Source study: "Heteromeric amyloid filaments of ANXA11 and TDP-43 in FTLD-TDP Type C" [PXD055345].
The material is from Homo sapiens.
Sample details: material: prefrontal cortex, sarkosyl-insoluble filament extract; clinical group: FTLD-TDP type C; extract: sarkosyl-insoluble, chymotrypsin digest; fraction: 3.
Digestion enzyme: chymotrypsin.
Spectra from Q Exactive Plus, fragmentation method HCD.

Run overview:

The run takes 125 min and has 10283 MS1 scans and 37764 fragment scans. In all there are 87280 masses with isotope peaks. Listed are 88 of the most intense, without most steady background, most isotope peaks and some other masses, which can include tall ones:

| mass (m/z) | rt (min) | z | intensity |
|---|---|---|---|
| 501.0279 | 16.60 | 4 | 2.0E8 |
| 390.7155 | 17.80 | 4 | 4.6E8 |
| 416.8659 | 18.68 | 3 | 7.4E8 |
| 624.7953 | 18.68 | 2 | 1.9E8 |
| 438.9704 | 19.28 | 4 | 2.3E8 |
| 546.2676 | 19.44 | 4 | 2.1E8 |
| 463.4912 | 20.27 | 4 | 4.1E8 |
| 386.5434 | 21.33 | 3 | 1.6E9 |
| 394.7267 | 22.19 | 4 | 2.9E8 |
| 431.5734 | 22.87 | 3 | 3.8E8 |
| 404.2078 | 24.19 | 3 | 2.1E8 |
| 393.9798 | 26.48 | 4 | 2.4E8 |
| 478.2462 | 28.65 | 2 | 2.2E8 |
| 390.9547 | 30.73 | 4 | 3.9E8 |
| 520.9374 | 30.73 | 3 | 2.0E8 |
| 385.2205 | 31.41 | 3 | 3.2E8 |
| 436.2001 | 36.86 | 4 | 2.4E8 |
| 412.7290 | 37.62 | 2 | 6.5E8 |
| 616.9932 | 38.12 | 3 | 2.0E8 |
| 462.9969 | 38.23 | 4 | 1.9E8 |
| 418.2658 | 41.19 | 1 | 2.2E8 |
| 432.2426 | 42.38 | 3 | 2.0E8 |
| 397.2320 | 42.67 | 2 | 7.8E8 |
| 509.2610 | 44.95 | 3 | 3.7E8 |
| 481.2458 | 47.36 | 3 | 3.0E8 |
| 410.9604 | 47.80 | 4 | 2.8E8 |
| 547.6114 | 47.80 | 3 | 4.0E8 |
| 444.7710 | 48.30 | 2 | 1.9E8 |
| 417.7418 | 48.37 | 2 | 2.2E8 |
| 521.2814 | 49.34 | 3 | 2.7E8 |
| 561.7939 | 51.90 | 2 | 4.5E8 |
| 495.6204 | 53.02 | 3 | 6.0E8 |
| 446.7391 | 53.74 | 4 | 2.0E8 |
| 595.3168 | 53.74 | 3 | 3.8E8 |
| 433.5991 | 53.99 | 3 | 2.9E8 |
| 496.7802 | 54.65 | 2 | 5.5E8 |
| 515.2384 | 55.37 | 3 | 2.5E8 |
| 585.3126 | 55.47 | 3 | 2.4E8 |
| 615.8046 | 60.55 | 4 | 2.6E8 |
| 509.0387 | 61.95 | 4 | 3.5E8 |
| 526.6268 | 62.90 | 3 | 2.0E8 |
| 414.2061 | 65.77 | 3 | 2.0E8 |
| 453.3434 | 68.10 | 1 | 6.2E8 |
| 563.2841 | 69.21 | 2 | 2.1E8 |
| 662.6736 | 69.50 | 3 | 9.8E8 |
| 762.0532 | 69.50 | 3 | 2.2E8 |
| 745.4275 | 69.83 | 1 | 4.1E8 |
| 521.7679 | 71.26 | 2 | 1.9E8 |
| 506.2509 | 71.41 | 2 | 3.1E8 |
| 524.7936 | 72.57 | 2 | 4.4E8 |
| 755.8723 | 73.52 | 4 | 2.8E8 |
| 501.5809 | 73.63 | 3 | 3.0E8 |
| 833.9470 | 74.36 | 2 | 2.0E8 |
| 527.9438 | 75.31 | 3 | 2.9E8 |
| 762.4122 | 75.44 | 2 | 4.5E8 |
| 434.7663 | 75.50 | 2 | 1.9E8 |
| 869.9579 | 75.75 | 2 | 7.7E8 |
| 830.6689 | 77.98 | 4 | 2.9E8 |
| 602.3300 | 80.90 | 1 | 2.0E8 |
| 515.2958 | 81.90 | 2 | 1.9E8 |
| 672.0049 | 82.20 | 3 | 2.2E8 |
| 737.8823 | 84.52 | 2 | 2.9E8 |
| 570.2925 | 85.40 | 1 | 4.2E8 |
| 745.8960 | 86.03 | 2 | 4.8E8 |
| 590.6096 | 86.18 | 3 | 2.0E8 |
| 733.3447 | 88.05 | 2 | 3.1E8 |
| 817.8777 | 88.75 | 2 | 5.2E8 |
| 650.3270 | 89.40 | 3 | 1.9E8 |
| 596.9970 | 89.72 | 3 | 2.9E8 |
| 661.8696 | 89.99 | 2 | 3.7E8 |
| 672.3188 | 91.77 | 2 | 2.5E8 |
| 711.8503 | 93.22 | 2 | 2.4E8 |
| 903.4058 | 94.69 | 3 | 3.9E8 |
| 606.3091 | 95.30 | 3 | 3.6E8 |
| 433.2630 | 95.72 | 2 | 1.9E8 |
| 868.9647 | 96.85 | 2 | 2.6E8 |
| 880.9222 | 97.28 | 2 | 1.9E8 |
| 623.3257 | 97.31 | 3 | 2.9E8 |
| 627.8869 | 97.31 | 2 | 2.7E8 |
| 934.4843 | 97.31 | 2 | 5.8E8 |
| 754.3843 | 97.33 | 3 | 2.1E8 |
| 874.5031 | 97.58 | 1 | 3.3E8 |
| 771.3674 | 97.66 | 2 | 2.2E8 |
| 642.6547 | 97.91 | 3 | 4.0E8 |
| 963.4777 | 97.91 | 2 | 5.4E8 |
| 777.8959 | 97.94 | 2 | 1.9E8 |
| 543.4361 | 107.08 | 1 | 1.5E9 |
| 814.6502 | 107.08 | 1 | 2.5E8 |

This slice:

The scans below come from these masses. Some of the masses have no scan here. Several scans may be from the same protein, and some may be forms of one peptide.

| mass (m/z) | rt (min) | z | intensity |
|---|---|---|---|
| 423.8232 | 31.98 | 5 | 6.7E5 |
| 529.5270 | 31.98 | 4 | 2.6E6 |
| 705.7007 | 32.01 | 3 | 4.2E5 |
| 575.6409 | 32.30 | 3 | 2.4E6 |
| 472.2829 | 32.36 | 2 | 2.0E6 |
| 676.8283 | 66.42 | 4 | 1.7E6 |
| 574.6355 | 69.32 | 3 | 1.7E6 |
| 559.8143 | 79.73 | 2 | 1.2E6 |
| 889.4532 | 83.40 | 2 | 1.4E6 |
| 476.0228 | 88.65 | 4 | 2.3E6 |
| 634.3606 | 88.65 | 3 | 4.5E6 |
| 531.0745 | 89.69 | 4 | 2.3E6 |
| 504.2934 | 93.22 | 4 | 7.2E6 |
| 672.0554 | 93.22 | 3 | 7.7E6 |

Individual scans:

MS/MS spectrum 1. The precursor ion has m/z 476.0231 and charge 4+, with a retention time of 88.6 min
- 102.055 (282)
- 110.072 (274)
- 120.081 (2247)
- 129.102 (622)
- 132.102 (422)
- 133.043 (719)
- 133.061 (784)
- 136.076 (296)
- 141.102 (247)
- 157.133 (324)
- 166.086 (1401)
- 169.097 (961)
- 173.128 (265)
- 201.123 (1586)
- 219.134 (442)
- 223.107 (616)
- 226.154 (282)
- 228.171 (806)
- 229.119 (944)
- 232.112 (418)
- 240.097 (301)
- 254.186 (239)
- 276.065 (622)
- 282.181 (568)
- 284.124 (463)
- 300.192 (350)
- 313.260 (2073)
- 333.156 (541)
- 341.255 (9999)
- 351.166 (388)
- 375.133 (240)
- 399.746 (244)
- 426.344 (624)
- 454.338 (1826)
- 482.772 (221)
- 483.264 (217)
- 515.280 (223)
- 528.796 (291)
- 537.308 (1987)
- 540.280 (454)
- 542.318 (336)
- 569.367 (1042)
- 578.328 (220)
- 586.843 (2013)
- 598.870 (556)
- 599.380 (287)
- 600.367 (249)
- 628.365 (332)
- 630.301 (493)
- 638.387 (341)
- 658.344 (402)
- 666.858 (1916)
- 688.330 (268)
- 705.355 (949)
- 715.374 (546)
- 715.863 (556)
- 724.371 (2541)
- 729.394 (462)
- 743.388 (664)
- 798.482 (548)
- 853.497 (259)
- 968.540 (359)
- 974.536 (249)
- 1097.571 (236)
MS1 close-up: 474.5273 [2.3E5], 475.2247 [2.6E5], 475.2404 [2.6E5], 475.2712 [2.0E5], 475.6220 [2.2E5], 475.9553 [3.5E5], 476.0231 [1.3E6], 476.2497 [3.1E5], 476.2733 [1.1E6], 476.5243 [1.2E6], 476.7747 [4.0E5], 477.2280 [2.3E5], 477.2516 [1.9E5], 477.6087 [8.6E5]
Sequence: K(+42.05)GIIDC(+57.02)VVRIPKEQGF
Posterior probability: 0.70
Protein: ADP/ATP translocase 1 (SLC25A4, P12235), if the peptide is right
Fragment assignments:
- 102.055: imm E
- 120.081: imm F
- 133.043: imm C(cam)
- 166.086: y1
- 201.123: internal ID-CO
- 223.107: y2
- 226.154: internal PK
- 228.171: b2
- 229.119: internal ID
- 276.065: internal DC(+57.02)
- 313.260: a3
- 333.156: y3-H2O
- 341.255: b3
- 351.166: y3
- 375.133: internal DC(+57.02)V
- 426.344: a4
- 454.338: b4
- 528.796: y9-NH3++
- 537.308: y9++
- 540.280: internal PKEQG
- 542.318: b9++
- 569.367: b5
- 578.328: y10-NH3++
- 586.843: y10++
- 638.387: b11-H2O++
- 658.344: y11-NH3++
- 666.858: y11++
- 688.330: y6-NH3
- 705.355: y6
- 715.863: y12-NH3++
- 724.371: y12++
- 729.394: b6
- 974.536: y8

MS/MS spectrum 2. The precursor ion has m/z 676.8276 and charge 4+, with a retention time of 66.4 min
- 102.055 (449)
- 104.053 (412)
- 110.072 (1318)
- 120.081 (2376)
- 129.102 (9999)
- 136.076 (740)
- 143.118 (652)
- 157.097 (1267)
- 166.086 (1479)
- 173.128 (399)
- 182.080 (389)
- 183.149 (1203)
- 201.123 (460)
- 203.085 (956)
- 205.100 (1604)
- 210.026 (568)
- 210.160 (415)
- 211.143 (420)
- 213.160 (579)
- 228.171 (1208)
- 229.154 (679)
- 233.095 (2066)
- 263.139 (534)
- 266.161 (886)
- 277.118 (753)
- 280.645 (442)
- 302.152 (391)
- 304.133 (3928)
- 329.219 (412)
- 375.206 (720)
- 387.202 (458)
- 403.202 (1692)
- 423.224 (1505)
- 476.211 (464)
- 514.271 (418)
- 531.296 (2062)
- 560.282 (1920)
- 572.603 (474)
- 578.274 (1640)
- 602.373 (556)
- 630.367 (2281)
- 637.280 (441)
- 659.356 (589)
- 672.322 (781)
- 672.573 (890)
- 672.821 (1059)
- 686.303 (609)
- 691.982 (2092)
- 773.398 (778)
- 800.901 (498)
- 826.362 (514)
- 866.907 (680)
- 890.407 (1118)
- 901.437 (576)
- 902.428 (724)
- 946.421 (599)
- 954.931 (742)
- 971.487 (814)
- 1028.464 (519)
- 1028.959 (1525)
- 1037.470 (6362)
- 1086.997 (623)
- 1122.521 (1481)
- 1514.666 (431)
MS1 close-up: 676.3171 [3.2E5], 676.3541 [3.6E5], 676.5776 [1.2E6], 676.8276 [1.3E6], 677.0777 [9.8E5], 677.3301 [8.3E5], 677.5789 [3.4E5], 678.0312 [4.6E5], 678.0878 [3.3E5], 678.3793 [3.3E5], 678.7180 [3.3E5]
Sequence: KVTMAVPEDLREAC(+57.02)SNENVHKEF selected as M+1
Posterior probability: 0.99
Protein: RNA-binding protein FXR2 (FXR2, P51116)
Fragment assignments:
- 102.055: imm E
- 104.053: imm M
- 110.072: imm H
- 120.081: imm F
- 166.086: y1
- 173.128: internal VT-CO
- 201.123: internal VT
- 203.085: internal MA
- 205.100: internal TM-CO
- 210.160: b2-H2O
- 211.143: b2-NH3
- 228.171: b2
- 233.095: internal TM
- 266.161: internal HK
- 277.118: y2-H2O
- 280.645: y4++
- 302.152: internal MAV
- 304.133: internal TMA
- 329.219: b3
- 387.202: y6++
- 403.202: internal VTMA
- 423.224: y3
- 514.271: b5-NH3
- 531.296: b5
- 560.282: y4
- 578.274: y14+++
- 602.373: a6
- 630.367: b6
- 659.356: y5
- 672.322: precursor-NH3++++
- 672.573: precursor-NH3++++ isotope
- 672.821: precursor-NH3++++ 2nd isotope
- 691.982: y17+++
- 773.398: y6
- 800.901: b14++
- 866.907: y14++
- 901.437: b16++
- 971.487: b9
- 1028.464: y17-H2O++
- 1028.959: y17-NH3++
- 1037.470: y17++
- 1086.997: y18++
- 1122.521: y19++

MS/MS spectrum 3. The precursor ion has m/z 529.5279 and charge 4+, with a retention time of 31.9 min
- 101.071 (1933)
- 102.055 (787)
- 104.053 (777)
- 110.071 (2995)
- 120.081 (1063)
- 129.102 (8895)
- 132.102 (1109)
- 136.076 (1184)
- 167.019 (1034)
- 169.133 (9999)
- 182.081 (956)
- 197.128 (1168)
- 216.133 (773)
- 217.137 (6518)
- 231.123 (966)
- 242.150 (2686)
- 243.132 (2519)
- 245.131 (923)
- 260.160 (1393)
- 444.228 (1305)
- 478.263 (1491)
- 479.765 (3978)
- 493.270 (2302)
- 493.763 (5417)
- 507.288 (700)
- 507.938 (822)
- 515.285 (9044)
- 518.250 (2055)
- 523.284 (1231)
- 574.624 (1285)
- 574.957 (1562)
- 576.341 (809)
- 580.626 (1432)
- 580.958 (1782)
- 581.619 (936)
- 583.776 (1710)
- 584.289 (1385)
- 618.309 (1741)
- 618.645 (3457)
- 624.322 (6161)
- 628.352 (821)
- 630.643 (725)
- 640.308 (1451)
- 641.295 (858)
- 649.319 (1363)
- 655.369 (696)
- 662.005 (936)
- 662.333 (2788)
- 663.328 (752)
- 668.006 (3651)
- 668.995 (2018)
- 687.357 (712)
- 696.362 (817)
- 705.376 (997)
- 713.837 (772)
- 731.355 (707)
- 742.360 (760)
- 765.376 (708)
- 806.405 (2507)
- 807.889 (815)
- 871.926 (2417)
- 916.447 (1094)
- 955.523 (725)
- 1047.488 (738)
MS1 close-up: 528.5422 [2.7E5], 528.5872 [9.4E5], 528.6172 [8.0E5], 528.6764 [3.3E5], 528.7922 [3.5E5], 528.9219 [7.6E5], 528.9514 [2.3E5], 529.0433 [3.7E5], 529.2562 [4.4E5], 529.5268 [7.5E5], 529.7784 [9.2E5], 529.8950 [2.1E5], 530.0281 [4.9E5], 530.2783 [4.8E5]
Sequence: LMSRNEEATKHLETSKQL
Posterior probability: 0.99
Protein: RNA-binding protein FXR2 (FXR2, P51116)
Fragment assignments:
- 101.071: imm Q
- 102.055: imm E
- 104.053: imm M
- 110.071: imm H
- 132.102: y1
- 217.137: a2
- 242.150: y2-H2O
- 243.132: y2-NH3
- 245.131: b2
- 260.160: y2
- 478.263: y8++
- 624.322: y16+++
- 628.352: y11++
- 640.308: b11-H2O++
- 649.319: b11++
- 662.005: b17+++
- 668.006: y17+++
- 705.376: y6
- 731.355: b6
- 955.523: y8

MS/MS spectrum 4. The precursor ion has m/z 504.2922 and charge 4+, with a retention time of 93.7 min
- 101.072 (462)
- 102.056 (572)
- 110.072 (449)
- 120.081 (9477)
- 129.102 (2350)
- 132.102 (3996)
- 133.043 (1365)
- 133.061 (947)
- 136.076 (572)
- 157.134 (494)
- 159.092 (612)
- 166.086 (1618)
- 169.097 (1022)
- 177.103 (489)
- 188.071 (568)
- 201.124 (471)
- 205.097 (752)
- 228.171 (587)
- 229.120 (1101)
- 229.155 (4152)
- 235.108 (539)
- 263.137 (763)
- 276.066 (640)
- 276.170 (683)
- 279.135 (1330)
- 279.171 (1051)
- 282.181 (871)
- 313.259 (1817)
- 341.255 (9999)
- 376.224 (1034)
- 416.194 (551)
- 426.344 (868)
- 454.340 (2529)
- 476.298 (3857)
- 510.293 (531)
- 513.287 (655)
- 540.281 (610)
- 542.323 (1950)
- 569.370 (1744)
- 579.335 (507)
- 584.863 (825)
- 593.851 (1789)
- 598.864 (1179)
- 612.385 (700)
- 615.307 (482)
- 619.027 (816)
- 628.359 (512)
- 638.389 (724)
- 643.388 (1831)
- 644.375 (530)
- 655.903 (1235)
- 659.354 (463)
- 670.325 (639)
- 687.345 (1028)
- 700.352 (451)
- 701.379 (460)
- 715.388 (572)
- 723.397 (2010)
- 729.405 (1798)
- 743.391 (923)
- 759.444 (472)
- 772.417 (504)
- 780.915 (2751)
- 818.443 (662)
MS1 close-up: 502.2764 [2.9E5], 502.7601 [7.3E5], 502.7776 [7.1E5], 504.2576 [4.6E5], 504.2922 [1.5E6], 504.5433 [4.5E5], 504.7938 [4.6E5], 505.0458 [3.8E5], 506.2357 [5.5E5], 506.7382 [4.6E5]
Sequence: K(+42.05)GIIDC(+57.02)VVRIPKEQGFL
Posterior probability: 0.65
Protein: ADP/ATP translocase 1 (SLC25A4, P12235), if the peptide is right
Fragment assignments:
- 101.072: imm Q
- 102.056: imm E
- 120.081: imm F
- 132.102: y1
- 133.043: imm C(cam)
- 177.103: internal GF-CO
- 201.124: internal ID-CO
- 205.097: internal GF
- 228.171: b2
- 229.120: internal ID
- 276.066: internal DC(+57.02)
- 279.171: y2
- 313.259: a3
- 341.255: b3
- 426.344: a4
- 454.340: b4
- 540.281: internal PKEQG
- 542.323: b9++
- 569.370: b5
- 579.335: b15+++
- 593.851: y10++
- 598.864: b10++
- 628.359: b16+++
- 638.389: b11-H2O++
- 643.388: y11++
- 687.345: internal PKEQGF
- 723.397: y12++
- 729.405: b6
- 780.915: y13++
- 818.443: y7

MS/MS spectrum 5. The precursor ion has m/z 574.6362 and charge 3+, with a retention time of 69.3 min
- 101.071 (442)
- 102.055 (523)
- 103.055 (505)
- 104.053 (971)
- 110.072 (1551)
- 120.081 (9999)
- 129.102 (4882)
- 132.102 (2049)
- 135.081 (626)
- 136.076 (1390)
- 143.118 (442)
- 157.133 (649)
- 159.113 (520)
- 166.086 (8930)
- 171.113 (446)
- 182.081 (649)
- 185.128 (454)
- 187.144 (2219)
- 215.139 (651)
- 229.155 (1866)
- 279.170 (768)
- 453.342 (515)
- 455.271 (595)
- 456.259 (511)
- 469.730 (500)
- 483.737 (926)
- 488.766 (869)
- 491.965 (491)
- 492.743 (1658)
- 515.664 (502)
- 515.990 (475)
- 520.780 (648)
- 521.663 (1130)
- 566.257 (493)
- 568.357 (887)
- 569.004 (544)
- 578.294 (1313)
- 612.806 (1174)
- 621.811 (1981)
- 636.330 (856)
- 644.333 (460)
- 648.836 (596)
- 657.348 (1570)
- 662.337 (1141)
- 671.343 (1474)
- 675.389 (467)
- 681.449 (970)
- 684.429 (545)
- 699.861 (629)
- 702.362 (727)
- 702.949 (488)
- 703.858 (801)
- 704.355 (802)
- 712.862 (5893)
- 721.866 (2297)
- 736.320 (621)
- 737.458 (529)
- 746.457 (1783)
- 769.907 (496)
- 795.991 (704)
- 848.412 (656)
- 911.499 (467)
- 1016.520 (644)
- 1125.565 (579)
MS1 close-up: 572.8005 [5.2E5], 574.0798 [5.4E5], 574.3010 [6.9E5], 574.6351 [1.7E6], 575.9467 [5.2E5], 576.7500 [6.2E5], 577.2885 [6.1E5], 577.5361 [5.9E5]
Sequence: KGFVKDVHEDSVTIF selected as M+1
Posterior probability: 0.99
Protein: RNA-binding protein FXR2 (FXR2, P51116)
Fragment assignments:
- 102.055: imm E
- 110.072: imm H
- 120.081: imm F
- 166.086: y1
- 187.144: internal TI-CO
- 215.139: internal TI
- 279.170: y2
- 456.259: b8++
- 520.780: b9++
- 578.294: b10++
- 612.806: b11-H2O++
- 621.811: b11++
- 662.337: b12-H2O++
- 671.343: b12++
- 675.389: b6
- 712.862: b13-H2O++
- 721.866: b13++
- 911.499: b8

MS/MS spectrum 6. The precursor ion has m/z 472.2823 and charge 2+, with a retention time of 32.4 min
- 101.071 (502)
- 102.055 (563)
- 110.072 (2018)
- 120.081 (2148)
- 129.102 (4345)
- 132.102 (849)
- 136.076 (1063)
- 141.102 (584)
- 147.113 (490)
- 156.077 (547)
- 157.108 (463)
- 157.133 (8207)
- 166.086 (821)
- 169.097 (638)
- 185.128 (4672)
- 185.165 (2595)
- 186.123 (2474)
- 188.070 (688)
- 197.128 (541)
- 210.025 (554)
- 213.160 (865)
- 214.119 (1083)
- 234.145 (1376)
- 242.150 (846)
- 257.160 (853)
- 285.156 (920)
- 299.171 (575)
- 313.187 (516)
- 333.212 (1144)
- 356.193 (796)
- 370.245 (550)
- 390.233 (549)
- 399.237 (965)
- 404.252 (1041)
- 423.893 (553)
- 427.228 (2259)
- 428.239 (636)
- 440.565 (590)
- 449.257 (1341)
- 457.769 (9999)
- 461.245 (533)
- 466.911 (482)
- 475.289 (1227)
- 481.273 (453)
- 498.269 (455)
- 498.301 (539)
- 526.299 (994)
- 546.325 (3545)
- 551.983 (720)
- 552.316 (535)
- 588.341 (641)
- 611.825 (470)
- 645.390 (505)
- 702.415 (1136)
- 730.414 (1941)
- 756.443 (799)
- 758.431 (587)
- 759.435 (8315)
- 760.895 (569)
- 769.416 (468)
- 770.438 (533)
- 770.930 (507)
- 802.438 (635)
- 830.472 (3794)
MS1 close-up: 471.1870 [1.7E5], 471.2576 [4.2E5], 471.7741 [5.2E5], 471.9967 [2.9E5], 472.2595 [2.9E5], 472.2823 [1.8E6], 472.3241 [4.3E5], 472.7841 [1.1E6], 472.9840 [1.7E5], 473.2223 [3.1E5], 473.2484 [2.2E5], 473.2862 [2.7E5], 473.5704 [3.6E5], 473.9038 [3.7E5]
Sequence: LAGGVAAAVSK
Posterior probability: 0.99
Protein: ADP/ATP translocase 1 (SLC25A4, P12235) (or a close relative)
Fragment assignments:
- 129.102: y1-H2O
- 147.113: y1
- 157.133: a2
- 185.128: b2
- 214.119: internal GGV
- 234.145: y2
- 242.150: b3
- 285.156: internal AGGV
- 299.171: b4
- 313.187: internal VAAA
- 333.212: y3
- 404.252: y4
- 475.289: y5
- 546.325: y6
- 645.390: y7
- 702.415: y8
- 759.435: y9
- 830.472: y10

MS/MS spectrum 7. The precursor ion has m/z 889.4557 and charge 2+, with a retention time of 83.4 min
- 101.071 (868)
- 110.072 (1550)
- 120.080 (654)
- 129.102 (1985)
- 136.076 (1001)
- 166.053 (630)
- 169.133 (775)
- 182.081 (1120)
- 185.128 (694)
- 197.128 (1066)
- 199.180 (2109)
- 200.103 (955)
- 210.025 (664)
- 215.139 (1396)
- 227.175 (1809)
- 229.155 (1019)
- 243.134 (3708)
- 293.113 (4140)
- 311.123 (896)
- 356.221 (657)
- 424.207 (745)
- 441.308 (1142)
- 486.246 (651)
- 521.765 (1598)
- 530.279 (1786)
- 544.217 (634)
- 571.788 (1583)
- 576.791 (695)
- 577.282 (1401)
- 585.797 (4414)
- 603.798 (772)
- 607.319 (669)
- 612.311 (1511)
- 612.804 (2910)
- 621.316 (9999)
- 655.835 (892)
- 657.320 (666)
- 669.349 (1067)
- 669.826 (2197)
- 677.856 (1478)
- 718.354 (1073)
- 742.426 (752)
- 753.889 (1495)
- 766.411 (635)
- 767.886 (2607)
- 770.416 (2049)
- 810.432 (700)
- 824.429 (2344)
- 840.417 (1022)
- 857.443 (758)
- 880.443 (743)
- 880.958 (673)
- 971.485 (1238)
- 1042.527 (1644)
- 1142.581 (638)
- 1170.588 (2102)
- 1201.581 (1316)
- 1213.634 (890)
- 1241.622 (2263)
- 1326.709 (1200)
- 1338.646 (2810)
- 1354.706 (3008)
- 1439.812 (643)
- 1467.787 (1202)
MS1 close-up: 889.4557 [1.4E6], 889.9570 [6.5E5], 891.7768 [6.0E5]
Sequence: VGTRENISNAQALLEY
Posterior probability: 0.99
Protein: RNA-binding protein FXR2 (FXR2, P51116)
Fragment assignments:
- 101.071: imm Q
- 129.102: a2
- 136.076: imm Y
- 182.081: y1
- 185.128: internal AL
- 199.180: internal LL-CO
- 200.103: internal AQ
- 215.139: internal LE-CO
- 227.175: internal LL
- 243.134: internal LE
- 293.113: y2-H2O
- 311.123: y2
- 424.207: y3
- 486.246: b9++
- 521.765: b10++
- 576.791: b11-H2O++
- 577.282: b11-NH3++
- 585.797: b11++
- 612.311: b12-H2O++
- 612.804: b12-NH3++
- 621.316: b12++
- 669.349: b13-NH3++
- 677.856: b13++
- 770.416: b7
- 840.417: b8-NH3
- 857.443: b8
- 880.443: precursor-H2O++
- 971.485: b9
- 1042.527: b10
- 1170.588: b11
- 1213.634: a12
- 1241.622: b12
- 1326.709: a13
- 1354.706: b13
- 1467.787: b14

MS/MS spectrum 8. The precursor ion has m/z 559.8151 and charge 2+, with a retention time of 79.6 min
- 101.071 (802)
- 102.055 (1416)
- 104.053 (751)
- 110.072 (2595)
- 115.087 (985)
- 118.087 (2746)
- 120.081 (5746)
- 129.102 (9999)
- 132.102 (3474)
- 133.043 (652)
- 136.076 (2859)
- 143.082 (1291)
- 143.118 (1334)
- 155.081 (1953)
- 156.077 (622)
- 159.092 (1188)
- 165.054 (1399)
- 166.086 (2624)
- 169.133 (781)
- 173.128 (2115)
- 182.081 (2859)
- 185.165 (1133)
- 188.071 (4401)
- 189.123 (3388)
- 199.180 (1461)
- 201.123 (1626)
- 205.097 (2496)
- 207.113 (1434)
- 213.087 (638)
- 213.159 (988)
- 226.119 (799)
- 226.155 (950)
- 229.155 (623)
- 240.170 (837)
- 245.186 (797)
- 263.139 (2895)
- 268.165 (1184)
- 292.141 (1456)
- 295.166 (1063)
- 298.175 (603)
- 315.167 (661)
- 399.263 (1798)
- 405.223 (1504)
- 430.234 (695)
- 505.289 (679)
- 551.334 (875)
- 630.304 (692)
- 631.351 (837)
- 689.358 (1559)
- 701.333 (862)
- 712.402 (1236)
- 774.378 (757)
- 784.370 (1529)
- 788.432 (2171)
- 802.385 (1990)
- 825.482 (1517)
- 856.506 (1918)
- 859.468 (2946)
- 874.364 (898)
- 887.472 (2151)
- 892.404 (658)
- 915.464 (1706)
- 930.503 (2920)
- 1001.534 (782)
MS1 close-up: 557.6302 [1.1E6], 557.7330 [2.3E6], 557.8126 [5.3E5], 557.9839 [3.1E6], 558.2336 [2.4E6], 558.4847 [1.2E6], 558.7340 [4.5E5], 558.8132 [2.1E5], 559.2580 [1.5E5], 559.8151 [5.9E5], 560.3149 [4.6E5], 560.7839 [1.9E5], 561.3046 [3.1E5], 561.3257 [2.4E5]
Sequence: KDFLAGGVAAAV
Posterior probability: 0.90
Protein: ADP/ATP translocase 1 (SLC25A4, P12235)
Fragment assignments:
- 118.087: y1
- 120.081: imm F
- 189.123: y2
- 226.119: b2-H2O
- 430.234: b9++
- 689.358: b7
- 788.432: b8
- 859.468: b9
- 930.503: b10
- 1001.534: b11

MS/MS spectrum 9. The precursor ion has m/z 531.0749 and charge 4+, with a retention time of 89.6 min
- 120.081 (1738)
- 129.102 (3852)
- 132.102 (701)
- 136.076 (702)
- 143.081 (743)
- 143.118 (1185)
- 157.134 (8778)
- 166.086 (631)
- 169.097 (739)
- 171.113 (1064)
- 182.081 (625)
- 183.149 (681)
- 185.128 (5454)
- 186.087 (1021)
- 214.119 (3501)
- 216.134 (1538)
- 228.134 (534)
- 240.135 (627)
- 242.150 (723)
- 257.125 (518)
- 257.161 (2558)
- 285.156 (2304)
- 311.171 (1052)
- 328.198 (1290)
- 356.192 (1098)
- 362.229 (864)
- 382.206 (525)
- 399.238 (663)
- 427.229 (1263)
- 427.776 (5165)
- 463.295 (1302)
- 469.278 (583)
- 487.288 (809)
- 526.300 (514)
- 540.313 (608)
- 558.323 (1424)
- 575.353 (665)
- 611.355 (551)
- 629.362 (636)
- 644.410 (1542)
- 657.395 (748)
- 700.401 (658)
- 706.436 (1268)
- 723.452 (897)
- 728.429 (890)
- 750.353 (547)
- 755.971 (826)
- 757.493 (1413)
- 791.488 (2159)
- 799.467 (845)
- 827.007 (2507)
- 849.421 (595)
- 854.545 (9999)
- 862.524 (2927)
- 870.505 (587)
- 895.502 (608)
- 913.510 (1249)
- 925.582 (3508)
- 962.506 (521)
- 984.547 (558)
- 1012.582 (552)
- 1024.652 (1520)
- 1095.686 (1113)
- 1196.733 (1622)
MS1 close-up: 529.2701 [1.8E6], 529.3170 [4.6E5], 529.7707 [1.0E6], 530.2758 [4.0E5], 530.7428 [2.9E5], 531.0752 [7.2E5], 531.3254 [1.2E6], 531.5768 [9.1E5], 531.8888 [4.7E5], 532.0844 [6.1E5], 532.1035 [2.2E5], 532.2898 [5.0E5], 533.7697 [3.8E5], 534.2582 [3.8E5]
Sequence: LAGGVAAAVSKTAVAPIERVKL
Posterior probability: 0.99
Protein: ADP/ATP translocase 1 (SLC25A4, P12235) (or a close relative)
Fragment assignments:
- 132.102: y1
- 143.081: internal AA
- 143.118: internal VA-CO
- 157.134: a2
- 169.097: internal AP
- 171.113: internal VA
- 185.128: b2
- 186.087: internal AGG
- 214.119: internal GGV
- 216.134: internal SK
- 228.134: internal GVA
- 242.150: b3
- 285.156: internal AGGV
- 399.238: internal IER
- 427.776: y7++
- 463.295: y8++
- 469.278: b6
- 540.313: b7
- 575.353: y17+++
- 611.355: b8
- 644.410: y5
- 706.436: y13++
- 723.452: internal PIERVK
- 755.971: y14++
- 757.493: y6
- 791.488: y15++
- 827.007: y16++
- 854.545: y7
- 862.524: y17++
- 925.582: y8
- 1024.652: y9
- 1095.686: y10
- 1196.733: y11

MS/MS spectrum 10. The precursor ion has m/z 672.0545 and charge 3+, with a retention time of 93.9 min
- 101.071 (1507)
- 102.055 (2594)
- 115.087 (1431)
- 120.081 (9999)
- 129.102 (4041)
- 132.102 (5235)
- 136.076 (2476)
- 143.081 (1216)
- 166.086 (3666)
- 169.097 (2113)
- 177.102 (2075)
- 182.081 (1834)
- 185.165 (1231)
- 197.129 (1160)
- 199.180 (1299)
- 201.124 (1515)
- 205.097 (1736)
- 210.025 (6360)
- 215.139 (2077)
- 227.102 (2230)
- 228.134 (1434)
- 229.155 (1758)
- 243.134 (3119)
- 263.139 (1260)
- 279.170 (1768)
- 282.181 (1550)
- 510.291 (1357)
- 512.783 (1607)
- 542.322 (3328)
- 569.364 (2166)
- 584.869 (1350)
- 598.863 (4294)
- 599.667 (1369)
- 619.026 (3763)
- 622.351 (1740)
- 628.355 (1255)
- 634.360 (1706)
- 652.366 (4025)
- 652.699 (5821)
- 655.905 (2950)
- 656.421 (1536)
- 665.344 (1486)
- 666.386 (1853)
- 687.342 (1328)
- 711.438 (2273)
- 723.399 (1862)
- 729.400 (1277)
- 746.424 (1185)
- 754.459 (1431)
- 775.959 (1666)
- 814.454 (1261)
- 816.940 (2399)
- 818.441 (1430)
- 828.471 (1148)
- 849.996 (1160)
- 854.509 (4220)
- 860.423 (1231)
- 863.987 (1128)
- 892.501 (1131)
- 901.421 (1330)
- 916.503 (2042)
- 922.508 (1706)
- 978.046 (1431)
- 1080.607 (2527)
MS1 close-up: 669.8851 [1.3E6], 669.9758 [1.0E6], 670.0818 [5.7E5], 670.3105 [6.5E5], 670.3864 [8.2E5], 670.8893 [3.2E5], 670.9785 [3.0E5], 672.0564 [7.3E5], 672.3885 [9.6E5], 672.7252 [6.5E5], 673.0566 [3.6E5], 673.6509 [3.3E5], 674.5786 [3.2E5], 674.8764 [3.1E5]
Sequence: K(+42.05)GIIDC(+57.02)VVRIPKEQGFL
Posterior probability: 0.40
Protein: ADP/ATP translocase 1 (SLC25A4, P12235), if the peptide is right
Fragment assignments:
- 101.071: imm Q
- 102.055: imm E
- 120.081: imm F
- 132.102: y1
- 279.170: y2
- 542.322: b9++
- 569.364: b5
- 598.863: b10++
- 666.386: precursor-NH3+++
- 687.342: internal PKEQGF
- 711.438: b12++
- 723.399: y12++
- 729.400: b6
- 775.959: b13++
- 818.441: y7
- 828.471: b7
- 922.508: y16++

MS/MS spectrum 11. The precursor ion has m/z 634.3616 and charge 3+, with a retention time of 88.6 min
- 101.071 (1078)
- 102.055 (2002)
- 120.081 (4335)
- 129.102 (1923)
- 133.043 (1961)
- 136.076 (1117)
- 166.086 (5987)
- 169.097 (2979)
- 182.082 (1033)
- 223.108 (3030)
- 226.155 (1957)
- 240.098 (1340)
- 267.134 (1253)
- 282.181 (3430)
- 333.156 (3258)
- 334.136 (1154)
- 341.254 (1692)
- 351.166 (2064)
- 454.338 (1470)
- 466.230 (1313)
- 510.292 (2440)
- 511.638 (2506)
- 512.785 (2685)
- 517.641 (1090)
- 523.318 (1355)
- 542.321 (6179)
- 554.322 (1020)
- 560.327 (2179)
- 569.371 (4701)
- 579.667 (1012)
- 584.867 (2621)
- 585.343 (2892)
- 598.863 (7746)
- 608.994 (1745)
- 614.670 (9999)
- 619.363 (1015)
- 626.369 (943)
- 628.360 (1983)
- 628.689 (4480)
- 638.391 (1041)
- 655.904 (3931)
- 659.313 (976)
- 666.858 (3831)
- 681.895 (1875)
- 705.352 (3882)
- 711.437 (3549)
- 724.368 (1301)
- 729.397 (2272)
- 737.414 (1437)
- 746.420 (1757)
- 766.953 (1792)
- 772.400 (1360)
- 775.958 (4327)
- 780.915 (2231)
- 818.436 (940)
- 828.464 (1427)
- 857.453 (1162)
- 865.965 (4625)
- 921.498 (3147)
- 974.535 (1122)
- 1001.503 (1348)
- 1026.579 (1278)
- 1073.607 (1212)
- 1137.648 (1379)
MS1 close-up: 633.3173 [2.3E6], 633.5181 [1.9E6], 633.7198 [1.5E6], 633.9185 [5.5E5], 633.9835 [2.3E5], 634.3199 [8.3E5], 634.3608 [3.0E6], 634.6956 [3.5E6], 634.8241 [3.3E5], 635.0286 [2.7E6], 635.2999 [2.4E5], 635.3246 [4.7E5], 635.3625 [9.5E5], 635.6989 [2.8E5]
Sequence: K(+42.05)GIIDC(+57.02)VVRIPKEQGF
Posterior probability: 0.90
Protein: ADP/ATP translocase 1 (SLC25A4, P12235)
Fragment assignments:
- 101.071: imm Q
- 102.055: imm E
- 120.081: imm F
- 133.043: imm C(cam)
- 166.086: y1
- 223.108: y2
- 226.155: internal PK
- 333.156: y3-H2O
- 334.136: y3-NH3
- 341.254: b3
- 351.166: y3
- 454.338: b4
- 542.321: b9++
- 569.371: b5
- 598.863: b10++
- 628.360: precursor-H2O+++
- 628.689: precursor-NH3+++
- 666.858: y11++
- 705.352: y6
- 711.437: b12++
- 724.368: y12++
- 729.397: b6
- 766.953: b13-H2O++
- 772.400: y13-NH3++
- 775.958: b13++
- 780.915: y13++
- 818.436: y7
- 828.464: b7
- 857.453: y15-NH3++
- 865.965: y15++
- 974.535: y8
- 1073.607: y9

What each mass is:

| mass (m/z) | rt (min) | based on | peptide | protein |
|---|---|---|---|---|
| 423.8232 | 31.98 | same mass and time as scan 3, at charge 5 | LMSRNEEATKHLETSKQL | FXR2 |
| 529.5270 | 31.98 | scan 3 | LMSRNEEATKHLETSKQL | FXR2 |
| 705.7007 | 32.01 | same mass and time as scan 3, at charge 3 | LMSRNEEATKHLETSKQL | FXR2 |
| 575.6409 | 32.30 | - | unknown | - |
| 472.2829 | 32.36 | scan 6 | LAGGVAAAVSK | SLC25A4 (or a close relative) |
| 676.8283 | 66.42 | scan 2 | KVTMAVPEDLREAC(+57.02)SNENVHKEF selected as M+1 | FXR2 |
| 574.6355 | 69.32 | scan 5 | KGFVKDVHEDSVTIF selected as M+1 | FXR2 |
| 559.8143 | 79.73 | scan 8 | KDFLAGGVAAAV | SLC25A4 |
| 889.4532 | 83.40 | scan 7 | VGTRENISNAQALLEY | FXR2 |
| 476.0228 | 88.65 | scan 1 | K(+42.05)GIIDC(+57.02)VVRIPKEQGF (uncertain) | SLC25A4, if the peptide is right |
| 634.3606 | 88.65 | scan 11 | K(+42.05)GIIDC(+57.02)VVRIPKEQGF | SLC25A4 |
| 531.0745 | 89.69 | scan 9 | LAGGVAAAVSKTAVAPIERVKL | SLC25A4 (or a close relative) |
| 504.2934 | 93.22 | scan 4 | K(+42.05)GIIDC(+57.02)VVRIPKEQGFL (uncertain) | SLC25A4, if the peptide is right |
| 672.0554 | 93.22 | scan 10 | K(+42.05)GIIDC(+57.02)VVRIPKEQGFL (only a guess) | SLC25A4, if the peptide is right |

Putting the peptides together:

- Scans 2, 3, 5 and 7: 4 peptides of RNA-binding protein FXR2 (FXR2, P51116). These scans cover residues 27-41, 138-160, 208-225 and 348-363 of its 673 residues.
- Scans 6, 8, 9 and 11: 4 peptides of ADP/ATP translocase 1 (SLC25A4, P12235). These scans cover residues 10-34 and 52-67 of its 298 residues. 2 of the peptides could also come from a close relative. Scans 1, 4 and 10 may belong here too.